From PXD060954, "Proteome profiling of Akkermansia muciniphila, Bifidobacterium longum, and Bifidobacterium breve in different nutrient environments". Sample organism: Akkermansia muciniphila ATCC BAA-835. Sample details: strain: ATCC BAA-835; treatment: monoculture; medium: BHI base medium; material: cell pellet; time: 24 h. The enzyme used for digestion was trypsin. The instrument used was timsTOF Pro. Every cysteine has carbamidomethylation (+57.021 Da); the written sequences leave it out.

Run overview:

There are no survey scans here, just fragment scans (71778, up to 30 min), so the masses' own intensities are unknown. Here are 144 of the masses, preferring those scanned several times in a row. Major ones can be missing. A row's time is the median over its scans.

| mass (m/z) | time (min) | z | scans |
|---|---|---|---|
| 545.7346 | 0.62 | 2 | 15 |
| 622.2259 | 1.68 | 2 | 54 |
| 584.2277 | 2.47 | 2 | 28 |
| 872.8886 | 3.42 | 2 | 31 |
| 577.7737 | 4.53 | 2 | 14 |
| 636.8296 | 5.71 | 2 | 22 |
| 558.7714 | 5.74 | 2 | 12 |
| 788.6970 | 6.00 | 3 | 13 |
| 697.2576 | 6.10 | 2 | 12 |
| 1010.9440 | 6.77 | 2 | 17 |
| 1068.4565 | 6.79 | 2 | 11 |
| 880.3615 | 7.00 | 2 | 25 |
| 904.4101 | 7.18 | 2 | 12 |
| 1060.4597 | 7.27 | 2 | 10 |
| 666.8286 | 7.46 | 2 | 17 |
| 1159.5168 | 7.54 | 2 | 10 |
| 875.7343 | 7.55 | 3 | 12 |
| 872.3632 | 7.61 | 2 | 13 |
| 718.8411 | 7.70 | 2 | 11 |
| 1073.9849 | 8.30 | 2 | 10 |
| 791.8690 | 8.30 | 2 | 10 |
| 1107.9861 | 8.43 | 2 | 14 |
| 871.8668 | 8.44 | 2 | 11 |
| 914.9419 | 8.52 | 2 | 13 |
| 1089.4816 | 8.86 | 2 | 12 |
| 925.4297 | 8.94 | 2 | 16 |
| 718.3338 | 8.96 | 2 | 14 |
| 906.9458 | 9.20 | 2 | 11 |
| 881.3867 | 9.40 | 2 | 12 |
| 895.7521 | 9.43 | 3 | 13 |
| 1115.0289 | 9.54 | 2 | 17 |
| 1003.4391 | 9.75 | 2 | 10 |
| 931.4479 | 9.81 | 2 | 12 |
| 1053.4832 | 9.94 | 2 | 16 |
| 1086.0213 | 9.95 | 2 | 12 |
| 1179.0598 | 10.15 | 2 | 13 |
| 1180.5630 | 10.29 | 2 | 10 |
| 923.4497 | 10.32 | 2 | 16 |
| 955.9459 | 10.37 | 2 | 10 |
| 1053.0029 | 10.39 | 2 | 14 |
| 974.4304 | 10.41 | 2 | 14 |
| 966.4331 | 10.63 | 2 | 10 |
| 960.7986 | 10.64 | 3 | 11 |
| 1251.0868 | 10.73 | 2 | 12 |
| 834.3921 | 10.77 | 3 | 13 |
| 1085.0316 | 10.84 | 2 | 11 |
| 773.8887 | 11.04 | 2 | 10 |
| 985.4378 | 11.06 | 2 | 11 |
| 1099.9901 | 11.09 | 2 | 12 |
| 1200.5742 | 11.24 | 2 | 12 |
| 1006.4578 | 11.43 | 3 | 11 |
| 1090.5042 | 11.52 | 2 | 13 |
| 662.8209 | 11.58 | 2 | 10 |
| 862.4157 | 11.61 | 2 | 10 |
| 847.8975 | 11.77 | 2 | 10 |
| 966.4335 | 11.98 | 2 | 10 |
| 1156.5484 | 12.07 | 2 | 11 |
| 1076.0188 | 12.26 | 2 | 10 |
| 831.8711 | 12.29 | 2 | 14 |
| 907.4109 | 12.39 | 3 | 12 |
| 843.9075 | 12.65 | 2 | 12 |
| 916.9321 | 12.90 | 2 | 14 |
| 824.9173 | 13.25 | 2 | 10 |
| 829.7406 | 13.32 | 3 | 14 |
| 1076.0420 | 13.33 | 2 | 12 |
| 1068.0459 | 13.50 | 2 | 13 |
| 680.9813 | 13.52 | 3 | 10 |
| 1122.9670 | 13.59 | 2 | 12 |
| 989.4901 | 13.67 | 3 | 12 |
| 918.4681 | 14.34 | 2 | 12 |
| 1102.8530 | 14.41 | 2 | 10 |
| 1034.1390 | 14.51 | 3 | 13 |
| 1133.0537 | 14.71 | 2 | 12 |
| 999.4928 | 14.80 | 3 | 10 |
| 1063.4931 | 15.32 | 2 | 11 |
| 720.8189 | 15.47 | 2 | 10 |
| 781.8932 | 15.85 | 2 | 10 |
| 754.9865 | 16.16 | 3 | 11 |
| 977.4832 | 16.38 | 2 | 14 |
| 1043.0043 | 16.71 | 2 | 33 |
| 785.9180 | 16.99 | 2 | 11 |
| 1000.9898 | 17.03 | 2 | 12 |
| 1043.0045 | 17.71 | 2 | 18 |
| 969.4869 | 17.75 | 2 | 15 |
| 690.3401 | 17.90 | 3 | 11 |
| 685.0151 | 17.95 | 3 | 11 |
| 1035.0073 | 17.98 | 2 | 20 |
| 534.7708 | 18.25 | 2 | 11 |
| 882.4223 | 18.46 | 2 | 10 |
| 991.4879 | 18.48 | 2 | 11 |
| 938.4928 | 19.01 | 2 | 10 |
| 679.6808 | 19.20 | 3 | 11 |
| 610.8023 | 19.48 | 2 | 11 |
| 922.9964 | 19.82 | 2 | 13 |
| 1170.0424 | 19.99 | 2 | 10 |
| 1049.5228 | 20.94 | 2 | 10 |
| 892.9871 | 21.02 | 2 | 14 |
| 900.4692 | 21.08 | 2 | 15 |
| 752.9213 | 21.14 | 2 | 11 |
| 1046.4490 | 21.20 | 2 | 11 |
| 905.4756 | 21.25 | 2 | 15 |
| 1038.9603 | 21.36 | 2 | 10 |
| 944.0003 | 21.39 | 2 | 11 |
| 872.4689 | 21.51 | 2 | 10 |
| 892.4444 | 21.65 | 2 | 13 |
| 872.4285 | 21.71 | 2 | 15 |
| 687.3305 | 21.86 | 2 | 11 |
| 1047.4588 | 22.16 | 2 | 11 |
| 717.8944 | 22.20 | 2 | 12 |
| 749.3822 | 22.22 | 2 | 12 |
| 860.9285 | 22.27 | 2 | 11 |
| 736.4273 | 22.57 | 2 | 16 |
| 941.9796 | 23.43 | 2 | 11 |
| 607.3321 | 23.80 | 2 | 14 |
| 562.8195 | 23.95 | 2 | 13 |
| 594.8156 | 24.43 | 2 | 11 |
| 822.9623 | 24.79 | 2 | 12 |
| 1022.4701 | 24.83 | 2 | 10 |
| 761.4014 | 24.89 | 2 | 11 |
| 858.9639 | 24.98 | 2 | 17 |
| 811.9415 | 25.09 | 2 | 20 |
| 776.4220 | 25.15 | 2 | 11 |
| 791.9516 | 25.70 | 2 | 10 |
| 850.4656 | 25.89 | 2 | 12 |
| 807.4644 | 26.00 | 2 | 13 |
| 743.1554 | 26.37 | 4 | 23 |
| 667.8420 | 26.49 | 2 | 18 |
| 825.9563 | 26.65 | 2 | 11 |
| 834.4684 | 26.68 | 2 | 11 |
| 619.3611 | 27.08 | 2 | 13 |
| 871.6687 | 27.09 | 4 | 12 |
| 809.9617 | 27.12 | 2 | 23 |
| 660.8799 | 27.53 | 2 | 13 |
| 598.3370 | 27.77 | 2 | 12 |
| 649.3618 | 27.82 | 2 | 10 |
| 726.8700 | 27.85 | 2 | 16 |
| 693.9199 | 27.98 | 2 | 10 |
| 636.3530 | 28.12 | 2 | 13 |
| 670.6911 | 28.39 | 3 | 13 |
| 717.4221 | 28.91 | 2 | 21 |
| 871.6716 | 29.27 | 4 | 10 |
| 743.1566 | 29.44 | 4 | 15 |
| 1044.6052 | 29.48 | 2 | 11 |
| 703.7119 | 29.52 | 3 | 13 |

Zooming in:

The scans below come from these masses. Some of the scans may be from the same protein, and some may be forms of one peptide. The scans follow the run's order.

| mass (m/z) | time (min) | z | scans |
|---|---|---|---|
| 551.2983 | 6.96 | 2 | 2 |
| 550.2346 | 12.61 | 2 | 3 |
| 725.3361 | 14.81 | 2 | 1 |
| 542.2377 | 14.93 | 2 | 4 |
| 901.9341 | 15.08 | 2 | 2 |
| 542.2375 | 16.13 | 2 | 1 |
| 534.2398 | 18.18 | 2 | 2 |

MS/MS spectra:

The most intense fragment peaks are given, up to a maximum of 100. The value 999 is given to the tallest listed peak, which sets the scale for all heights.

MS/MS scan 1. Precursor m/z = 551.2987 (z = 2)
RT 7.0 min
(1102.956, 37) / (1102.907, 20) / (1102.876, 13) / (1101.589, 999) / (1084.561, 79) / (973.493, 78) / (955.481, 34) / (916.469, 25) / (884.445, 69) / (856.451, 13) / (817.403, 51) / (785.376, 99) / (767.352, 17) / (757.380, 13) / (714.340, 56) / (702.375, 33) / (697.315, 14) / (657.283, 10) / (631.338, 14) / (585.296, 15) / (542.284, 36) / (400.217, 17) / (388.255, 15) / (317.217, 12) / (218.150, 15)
Matches:
#1 KGVDANEAVAK [firm, 99%]
Peak labels:
y2 218.150
y3 317.217
y4 388.255
b4 400.217
b6 585.296
y6 631.338
b7-NH3 697.315
y7 702.375
b7 714.340
a8 757.380
b8 785.376
y8 817.403
a9 856.451
b9 884.445
y9 916.469
b10 955.481
y10 973.493
p 1101.589

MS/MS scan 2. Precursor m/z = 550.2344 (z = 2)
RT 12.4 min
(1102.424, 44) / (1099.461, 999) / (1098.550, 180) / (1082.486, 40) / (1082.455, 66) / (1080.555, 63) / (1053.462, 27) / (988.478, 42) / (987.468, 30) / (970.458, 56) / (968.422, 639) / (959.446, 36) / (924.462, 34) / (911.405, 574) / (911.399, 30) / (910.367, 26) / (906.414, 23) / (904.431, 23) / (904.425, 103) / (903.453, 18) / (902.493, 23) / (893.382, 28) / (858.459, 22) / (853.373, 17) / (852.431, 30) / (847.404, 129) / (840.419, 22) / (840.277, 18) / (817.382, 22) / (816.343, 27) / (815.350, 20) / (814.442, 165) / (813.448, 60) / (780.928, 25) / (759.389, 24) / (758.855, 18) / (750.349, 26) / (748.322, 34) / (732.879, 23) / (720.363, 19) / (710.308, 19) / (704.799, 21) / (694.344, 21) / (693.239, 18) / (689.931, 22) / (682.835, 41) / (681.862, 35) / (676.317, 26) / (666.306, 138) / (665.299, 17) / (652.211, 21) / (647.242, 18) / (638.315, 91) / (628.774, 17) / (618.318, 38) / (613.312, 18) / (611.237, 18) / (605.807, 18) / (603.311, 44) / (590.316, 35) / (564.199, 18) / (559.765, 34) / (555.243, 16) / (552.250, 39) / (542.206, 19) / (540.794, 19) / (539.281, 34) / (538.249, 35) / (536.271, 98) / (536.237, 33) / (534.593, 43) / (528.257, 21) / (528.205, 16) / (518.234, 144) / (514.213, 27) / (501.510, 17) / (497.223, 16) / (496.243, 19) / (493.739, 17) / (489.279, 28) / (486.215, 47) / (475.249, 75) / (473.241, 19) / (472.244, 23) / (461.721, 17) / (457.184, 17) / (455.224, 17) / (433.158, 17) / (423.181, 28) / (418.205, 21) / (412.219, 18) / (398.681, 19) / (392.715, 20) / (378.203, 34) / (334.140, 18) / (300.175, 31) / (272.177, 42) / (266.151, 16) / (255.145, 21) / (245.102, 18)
Matches:
#1 MGPMM[+15.9949]EM[+15.9949]IK [tentative, 60%]
#2 MGPM[+15.9949]MEM[+15.9949]IK [tentative, 40%]
Peak labels (best match):
internal GPMM[+15.9949] 433.158
p-CH4SO(2+) 518.234
y4 536.271
b5 564.199
internal PMM[+15.9949]EM[+15.9949] 652.211
y5-H2O 665.299
b6 693.239
y6-CH4SO 750.349
b7 840.277
y7-CH4SO 847.404
y7-H2O 893.382
y8-CH4SO 904.425
y7 911.405
y8 968.422
p 1099.461

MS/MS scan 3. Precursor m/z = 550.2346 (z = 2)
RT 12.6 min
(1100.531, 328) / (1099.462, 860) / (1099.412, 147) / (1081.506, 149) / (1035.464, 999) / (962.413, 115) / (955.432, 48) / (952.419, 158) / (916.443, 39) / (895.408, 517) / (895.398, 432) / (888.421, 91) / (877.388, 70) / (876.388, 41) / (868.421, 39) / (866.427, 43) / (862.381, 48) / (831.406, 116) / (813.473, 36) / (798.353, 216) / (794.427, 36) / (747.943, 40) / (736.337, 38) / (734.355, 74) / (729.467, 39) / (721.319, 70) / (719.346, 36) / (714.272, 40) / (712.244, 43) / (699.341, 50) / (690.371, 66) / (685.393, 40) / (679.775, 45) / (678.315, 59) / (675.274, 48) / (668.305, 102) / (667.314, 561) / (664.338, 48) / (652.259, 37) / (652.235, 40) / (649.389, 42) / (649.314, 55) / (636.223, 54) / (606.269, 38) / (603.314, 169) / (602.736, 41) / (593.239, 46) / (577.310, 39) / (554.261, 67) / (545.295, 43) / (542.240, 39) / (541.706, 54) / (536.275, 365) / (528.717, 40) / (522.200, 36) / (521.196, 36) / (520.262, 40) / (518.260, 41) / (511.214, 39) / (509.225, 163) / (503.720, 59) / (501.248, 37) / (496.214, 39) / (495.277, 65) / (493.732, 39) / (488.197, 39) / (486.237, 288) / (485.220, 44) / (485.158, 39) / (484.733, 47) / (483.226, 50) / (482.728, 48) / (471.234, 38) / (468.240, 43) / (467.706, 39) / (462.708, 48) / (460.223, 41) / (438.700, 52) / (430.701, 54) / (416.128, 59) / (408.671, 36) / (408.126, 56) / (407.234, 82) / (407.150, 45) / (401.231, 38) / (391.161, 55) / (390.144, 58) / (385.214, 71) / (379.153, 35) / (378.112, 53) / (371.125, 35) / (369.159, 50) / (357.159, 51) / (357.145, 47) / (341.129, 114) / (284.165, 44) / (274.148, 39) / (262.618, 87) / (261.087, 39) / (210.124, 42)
Matches:
#1 M[+15.9949]GPMMEM[+15.9949]IK [firm, 99%]
Peak labels:
b4-CH4SO 369.159
y3 407.234
internal MEM[+15.9949] 408.126
y4-H2O 518.260
y4 536.275
y5-CH4SO 603.314
y5 667.314
y6-CH4SO 734.355
y6 798.353
y7-CH4SO 831.406
y7-H2O 877.388
y7 895.408
y8 952.419
p 1099.462

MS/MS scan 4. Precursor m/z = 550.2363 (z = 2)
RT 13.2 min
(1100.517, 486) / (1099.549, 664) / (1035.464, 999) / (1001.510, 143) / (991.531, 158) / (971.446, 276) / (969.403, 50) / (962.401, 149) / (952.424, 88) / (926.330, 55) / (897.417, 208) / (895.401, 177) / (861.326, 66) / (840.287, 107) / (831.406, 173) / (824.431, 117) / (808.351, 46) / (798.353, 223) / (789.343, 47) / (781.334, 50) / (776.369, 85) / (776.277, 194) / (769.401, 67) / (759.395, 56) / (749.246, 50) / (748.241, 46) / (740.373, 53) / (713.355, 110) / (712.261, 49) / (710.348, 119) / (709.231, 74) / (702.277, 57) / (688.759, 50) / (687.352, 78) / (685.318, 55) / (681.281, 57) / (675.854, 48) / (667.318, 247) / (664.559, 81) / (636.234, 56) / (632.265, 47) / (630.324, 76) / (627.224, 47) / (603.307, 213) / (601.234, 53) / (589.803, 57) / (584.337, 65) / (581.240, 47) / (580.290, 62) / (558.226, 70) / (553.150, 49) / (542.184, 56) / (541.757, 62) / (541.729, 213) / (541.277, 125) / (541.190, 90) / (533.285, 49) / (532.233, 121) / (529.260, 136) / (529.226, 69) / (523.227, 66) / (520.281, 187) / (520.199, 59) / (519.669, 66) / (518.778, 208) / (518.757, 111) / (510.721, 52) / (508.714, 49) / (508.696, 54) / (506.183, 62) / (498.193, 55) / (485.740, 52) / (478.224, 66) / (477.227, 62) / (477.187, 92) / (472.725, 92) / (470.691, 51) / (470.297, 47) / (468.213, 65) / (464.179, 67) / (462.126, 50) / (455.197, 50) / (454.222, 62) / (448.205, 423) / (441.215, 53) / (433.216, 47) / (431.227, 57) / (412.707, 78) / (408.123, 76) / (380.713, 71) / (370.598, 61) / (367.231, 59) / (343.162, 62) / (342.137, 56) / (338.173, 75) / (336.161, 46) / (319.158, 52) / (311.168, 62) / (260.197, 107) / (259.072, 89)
Same precursor as scan 3. A modification may sit on another residue here, which would move the fragments between the two sites. The peaks in common include scan 3's y5, y6, y7 and y8.
Matches:
#1 M[+15.9949]GPMM[+15.9949]EMIK [good, 90%]
Peak labels:
y2 260.197
y7(2+) 448.205
y8-NH3(2+) 468.213
y4 520.281
p-NH3(2+) 541.729
y5 667.318
b6 709.231
b7-CH4SO 776.277
y6-NH3 781.334
y6 798.353
y7-CH4SO 831.406
b7 840.287
y7 895.401
y8 952.424

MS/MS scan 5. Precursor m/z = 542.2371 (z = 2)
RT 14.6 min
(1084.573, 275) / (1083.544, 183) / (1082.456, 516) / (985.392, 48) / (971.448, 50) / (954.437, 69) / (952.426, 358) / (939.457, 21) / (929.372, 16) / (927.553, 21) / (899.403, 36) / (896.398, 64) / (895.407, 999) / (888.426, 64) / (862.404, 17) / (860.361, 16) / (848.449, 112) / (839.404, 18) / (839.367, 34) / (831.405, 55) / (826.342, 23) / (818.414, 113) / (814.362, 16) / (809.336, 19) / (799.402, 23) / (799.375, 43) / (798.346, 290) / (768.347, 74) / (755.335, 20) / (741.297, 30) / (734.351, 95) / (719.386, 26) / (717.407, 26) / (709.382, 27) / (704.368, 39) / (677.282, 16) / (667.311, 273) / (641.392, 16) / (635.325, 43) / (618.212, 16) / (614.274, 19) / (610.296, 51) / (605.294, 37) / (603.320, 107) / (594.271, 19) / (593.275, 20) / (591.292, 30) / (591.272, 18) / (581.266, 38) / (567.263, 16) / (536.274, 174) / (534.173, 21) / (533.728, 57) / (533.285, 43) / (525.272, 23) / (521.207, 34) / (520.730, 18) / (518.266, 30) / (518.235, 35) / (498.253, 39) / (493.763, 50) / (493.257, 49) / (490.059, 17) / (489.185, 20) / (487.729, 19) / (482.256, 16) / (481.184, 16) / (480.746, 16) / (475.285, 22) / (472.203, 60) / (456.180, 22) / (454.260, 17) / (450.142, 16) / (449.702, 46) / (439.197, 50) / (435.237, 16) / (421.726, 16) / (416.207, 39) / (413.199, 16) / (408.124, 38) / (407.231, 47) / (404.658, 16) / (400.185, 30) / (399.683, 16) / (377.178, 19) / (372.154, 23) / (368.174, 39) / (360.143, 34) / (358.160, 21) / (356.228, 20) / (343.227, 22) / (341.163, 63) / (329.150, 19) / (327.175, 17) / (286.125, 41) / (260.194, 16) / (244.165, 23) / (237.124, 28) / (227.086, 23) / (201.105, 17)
Relative to scan 3, this peptide measures about 15.99 Da lighter. The peaks in common include that scan's y3, y4, y5, y6, y7 and y8.
Matches:
#1 MGPMMEM[+15.9949]IK [firm, 99%]
Peak labels:
y2 260.194
b3 286.125
y6(2+) 399.683
y3 407.231
internal MEM[+15.9949] 408.124
y7-H2O(2+) 439.197
internal PMME 489.185
y4-H2O 518.266
internal MEM[+15.9949]I 521.207
p-NH3(2+) 533.728
y4 536.274
y5 667.311
y6-CH4SO 734.351
y6 798.346
y7-CH4SO 831.405
y8-CH4SO 888.426
y7 895.407
y8 952.426

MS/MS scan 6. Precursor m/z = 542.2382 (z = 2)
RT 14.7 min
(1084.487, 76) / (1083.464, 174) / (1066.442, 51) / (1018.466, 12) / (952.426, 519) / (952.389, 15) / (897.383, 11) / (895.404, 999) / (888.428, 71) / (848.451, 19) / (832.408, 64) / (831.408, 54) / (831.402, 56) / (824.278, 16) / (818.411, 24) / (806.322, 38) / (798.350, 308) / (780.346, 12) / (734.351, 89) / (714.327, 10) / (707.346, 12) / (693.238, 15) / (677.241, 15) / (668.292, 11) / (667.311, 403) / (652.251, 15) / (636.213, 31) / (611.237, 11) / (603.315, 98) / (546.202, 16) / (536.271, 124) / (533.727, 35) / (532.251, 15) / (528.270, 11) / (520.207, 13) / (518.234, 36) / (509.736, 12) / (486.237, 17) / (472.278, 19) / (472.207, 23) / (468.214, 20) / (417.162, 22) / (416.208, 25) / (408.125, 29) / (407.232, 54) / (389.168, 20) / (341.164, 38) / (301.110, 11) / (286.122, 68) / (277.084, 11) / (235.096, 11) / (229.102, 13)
Same precursor as scan 5 and at about the same time. Shared peaks include that scan's b3, y3, y4, y5, y6, y7 and y8.
Matches:
#1 MGPMMEM[+15.9949]IK [firm, 99%]
Peak labels:
internal EM[+15.9949] 277.084
b3 286.122
a4 389.168
y3 407.232
internal MEM[+15.9949] 408.125
b4 417.162
y4-CH4SO 472.278
p-NH3(2+) 533.727
y4 536.271
y5-CH4SO 603.315
internal PMMEM[+15.9949] 636.213
y5 667.311
b6 677.241
y6-CH4SO 734.351
y6-H2O 780.346
y6 798.350
b7 824.278
y7-CH4SO 831.408
y8-CH4SO 888.428
y7 895.404
y8 952.426
p 1083.464

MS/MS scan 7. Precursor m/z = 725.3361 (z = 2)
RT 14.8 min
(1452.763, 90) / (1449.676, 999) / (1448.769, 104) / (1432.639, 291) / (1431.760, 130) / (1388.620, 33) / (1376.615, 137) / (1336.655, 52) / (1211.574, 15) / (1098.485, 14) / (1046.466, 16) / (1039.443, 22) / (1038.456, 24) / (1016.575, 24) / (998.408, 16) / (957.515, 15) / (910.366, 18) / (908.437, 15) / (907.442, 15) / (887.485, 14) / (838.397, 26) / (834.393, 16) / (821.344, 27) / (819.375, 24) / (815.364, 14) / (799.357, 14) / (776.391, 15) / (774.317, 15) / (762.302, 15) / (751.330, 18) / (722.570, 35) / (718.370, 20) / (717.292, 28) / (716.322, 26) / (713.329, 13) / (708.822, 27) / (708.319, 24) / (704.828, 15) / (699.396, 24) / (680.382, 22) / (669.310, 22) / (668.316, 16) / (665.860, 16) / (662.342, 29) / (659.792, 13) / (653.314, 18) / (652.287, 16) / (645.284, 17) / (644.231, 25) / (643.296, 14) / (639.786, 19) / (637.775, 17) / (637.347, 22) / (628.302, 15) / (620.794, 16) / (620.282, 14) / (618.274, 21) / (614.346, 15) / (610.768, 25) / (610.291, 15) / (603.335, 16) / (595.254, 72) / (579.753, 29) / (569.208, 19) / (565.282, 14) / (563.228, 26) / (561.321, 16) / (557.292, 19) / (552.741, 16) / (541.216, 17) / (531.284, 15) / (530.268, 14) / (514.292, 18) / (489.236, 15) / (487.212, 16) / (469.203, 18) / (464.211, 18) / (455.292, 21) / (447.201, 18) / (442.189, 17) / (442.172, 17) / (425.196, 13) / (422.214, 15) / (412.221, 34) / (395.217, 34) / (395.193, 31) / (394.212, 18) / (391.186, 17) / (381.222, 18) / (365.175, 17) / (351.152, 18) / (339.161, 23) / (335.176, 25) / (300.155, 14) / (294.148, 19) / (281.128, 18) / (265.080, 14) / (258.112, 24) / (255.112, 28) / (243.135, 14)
Matches: no reliable match

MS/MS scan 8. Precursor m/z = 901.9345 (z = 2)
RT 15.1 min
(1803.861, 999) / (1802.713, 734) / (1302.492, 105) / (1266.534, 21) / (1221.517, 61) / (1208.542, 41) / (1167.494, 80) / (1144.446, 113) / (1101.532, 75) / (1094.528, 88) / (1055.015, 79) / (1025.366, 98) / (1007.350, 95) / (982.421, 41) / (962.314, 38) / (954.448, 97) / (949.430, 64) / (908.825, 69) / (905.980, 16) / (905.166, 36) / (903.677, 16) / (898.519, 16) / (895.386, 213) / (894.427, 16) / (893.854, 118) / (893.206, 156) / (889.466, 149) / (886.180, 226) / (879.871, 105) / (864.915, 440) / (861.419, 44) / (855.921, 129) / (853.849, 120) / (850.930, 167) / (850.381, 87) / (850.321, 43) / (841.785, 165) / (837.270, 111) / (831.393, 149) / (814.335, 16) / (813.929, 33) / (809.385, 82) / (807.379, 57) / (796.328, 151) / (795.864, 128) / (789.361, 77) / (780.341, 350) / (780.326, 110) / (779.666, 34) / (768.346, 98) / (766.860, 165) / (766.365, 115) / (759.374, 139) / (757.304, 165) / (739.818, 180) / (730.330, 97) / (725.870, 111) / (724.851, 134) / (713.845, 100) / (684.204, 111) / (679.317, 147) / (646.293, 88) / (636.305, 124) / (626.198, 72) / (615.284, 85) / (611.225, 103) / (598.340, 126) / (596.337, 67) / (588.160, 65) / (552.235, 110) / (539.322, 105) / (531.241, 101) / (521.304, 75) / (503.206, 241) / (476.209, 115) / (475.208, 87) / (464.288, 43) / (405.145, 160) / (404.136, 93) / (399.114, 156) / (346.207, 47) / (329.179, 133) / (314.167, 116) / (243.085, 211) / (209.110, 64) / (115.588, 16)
Matches: no confident match

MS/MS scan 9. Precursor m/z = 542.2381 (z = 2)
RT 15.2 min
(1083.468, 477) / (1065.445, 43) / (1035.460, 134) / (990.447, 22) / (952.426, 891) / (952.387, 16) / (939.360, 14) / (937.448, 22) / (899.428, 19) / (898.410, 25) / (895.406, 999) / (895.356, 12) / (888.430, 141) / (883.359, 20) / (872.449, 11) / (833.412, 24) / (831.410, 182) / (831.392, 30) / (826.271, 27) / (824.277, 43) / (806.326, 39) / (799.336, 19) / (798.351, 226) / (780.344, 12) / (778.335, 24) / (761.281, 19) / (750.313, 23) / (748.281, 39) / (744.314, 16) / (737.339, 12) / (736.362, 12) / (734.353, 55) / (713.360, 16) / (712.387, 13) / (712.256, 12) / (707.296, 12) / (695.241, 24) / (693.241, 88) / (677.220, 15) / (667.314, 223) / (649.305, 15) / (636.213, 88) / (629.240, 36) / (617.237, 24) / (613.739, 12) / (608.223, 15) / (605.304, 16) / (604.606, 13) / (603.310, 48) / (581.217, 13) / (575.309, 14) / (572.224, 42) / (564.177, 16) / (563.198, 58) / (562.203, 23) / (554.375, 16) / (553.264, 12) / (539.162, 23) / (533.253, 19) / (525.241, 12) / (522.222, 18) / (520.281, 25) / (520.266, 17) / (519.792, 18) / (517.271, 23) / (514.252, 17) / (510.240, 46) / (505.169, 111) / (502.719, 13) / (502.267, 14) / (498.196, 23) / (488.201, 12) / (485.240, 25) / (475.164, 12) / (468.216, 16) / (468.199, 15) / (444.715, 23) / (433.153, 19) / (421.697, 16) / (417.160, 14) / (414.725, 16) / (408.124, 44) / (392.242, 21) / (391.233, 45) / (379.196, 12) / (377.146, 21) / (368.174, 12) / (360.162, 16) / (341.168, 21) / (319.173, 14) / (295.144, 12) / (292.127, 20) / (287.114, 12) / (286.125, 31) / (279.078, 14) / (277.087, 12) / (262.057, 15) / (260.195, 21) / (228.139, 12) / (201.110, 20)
Same precursor as scan 6. A modification may sit on another residue here, which would move the fragments between the two sites. The peaks in common include scan 6's b3, b4, b7, y5, y6, y7 and y8.
Matches:
#1 MGPMM[+15.9949]EMIK [firm, 99%]
Peak labels:
y2 260.195
internal M[+15.9949]E 277.087
b3 286.125
y3 391.233
internal MM[+15.9949]E 408.124
b4 417.160
internal GPMM[+15.9949] 433.153
y8-NH3(2+) 468.199
y4-H2O 502.267
p-CH4SO(2+) 510.240
y4 520.281
internal MM[+15.9949]EM 539.162
y5-CH4SO 603.310
b6-CH4SO 629.240
internal PMM[+15.9949]EM 636.213
y5-H2O 649.305
y5 667.314
b6 693.241
y6-CH4SO 734.353
y6-H2O 780.344
y6 798.351
b7 824.277
y7-CH4SO 831.410
y8-CH4SO 888.430
y7 895.406
y8 952.426
p 1083.468

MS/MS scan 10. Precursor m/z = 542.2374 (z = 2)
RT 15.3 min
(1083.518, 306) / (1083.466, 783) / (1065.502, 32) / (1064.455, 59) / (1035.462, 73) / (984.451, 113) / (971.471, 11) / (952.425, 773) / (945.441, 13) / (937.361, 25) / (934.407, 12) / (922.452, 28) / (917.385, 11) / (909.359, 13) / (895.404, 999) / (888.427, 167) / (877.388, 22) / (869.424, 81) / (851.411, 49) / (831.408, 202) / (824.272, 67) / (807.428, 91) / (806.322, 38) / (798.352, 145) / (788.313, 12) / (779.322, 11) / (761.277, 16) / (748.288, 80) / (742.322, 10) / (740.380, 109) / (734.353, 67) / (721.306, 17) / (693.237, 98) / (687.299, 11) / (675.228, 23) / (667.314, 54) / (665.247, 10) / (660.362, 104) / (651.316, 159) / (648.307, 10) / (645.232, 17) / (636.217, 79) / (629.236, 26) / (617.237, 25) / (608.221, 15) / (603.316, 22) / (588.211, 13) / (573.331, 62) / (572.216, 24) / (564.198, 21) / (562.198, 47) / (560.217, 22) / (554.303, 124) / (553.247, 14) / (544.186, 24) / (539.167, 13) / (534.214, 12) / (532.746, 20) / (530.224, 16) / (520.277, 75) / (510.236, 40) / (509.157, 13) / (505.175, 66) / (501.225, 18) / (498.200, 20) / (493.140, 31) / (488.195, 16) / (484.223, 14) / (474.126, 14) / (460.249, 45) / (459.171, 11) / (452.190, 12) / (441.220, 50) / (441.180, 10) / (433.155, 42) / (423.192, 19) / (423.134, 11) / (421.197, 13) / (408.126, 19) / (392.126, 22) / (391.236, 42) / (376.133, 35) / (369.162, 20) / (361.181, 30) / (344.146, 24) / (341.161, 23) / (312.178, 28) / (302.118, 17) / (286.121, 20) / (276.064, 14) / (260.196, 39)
Same precursor as scan 5. A modification may sit on another residue here, which would move the fragments between the two sites. Recurring here: scan 5's b3, y2, y6, y7 and y8.
Matches:
#1 MGPM[+15.9949]MEMIK [good, 90%]
#2 MGPMM[+15.9949]EMIK [speculative, 5%]
Peak labels (best match):
y2 260.196
b3 286.121
internal PM[+15.9949]M 376.133
y3 391.236
internal MEM 392.126
internal M[+15.9949]ME 408.126
b4 433.155
internal PM[+15.9949]ME 505.175
p-CH4SO(2+) 510.236
y4 520.277
internal M[+15.9949]MEM 539.167
b5 564.198
b6-CH4SO 629.236
internal PM[+15.9949]MEM 636.217
y5 651.316
a6 665.247
b6-H2O 675.228
b6 693.237
y6-CH4SO 734.353
y6 798.352
b7 824.272
y7-CH4SO 831.408
y7-H2O 877.388
y8-CH4SO 888.427
y7 895.404
y8-H2O 934.407
b8 937.361
y8 952.425
p 1083.466

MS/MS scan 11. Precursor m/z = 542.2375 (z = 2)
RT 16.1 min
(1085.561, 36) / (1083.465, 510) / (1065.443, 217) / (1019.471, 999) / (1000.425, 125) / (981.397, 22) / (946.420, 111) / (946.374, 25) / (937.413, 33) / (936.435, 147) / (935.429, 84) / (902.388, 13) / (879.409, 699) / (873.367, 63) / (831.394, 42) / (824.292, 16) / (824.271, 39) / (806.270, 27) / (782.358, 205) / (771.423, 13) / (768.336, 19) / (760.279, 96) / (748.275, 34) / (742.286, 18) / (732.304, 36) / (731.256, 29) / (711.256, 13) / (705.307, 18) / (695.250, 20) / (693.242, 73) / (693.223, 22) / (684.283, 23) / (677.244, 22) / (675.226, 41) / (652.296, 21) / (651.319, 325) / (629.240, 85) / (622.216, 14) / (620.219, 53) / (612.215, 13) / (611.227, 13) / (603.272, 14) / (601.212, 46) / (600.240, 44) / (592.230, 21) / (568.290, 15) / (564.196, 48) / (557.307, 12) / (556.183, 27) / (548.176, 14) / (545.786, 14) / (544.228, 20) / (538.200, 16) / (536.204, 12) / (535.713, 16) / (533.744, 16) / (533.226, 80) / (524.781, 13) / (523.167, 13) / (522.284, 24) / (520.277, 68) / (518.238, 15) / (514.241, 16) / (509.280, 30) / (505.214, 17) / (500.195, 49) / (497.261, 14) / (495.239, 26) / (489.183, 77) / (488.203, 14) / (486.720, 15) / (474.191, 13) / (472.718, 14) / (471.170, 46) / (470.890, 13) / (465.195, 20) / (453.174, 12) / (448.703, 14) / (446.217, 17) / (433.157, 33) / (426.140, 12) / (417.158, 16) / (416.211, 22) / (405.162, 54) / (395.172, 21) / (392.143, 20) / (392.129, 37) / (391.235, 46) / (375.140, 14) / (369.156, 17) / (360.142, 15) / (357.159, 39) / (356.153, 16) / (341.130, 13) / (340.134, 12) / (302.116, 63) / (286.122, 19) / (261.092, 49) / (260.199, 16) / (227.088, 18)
Same precursor as scan 10. A modification may sit on another residue here, which would move the fragments between the two sites. The peaks in common include scan 10's b4, b5, b6, b7, y2, y3, y4 and y5.
Matches:
#1 M[+15.9949]GPMMEMIK [firm, 99%]
Peak labels:
y2 260.199
internal GPM 286.122
b3 302.116
internal PMM 360.142
b4-CH4SO 369.156
y3 391.235
internal MME 392.129
a4 405.162
b4 433.157
internal PMME 489.183
b5-CH4SO 500.195
internal MEMI 505.214
y4 520.277
internal MMEM 523.167
p-H2O(2+) 533.226
a5 536.204
b5 564.196
internal PMMEM 620.219
b6-CH4SO 629.240
y5 651.319
b6-H2O 675.226
b6 693.242
b7-CH4SO 760.279
y6 782.358
b7-H2O 806.270
b7 824.271
b8-CH4SO 873.367
y7 879.409
y8 936.435
p 1083.465

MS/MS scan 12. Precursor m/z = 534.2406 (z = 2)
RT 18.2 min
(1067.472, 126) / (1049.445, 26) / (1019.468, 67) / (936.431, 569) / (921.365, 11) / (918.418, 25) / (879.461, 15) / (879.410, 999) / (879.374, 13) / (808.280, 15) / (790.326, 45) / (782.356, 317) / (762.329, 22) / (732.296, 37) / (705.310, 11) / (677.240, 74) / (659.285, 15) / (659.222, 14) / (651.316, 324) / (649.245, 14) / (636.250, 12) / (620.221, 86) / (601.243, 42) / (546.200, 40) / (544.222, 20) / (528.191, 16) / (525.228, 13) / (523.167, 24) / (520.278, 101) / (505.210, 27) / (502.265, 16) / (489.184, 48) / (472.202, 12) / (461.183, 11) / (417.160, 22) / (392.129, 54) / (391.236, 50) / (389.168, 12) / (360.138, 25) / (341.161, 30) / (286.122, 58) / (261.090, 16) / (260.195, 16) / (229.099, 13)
Relative to scan 5, this peptide measures about 15.99 Da lighter. Recurring here: that scan's b3 and y2. Shifted by that mass: that scan's y3 to 391.236, y4 to 520.278, y5 to 651.316, y6 to 782.356, y7 to 879.410.
Matches:
#1 MGPMMEMIK [firm, 99%]
Peak labels:
internal PM 229.099
y2 260.195
internal ME 261.090
b3 286.122
internal PMM 360.138
a4 389.168
y3 391.236
internal MME 392.129
b4 417.160
internal PMME 489.184
y4-H2O 502.265
internal MEMI 505.210
y4 520.278
internal MMEM 523.167
p-H2O(2+) 525.228
internal PMMEM 620.221
a6 649.245
y5 651.316
b6 677.240
y6 782.356
b7 808.280
y7 879.410
y8-H2O 918.418
b8 921.365
y8 936.431
p 1067.472

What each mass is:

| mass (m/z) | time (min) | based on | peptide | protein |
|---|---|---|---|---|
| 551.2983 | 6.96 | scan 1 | KGVDANEAVAK | NIF system FeS cluster assembly NifU N-terminal domain-containing protein (B2UNK0) |
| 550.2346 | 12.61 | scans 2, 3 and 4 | M[+15.9949]GPMMEM[+15.9949]IK | NIF system FeS cluster assembly NifU N-terminal domain-containing protein (B2UNK0) |
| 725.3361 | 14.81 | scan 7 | unknown | - |
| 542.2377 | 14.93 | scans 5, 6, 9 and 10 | MGPMMEM[+15.9949]IK | NIF system FeS cluster assembly NifU N-terminal domain-containing protein (B2UNK0) |
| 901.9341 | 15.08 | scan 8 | unknown | - |
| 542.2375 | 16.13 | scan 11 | M[+15.9949]GPMMEMIK | NIF system FeS cluster assembly NifU N-terminal domain-containing protein (B2UNK0) |
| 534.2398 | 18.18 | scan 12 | MGPMMEMIK | NIF system FeS cluster assembly NifU N-terminal domain-containing protein (B2UNK0) |

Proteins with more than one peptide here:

- Scans 1, 2, 3, 4, 5, 6, 9, 10, 11 and 12: 2 peptides of NIF system FeS cluster assembly NifU N-terminal domain-containing protein (Amuc_1902, B2UNK0). These scans cover residues 191-210 of its 230 residues.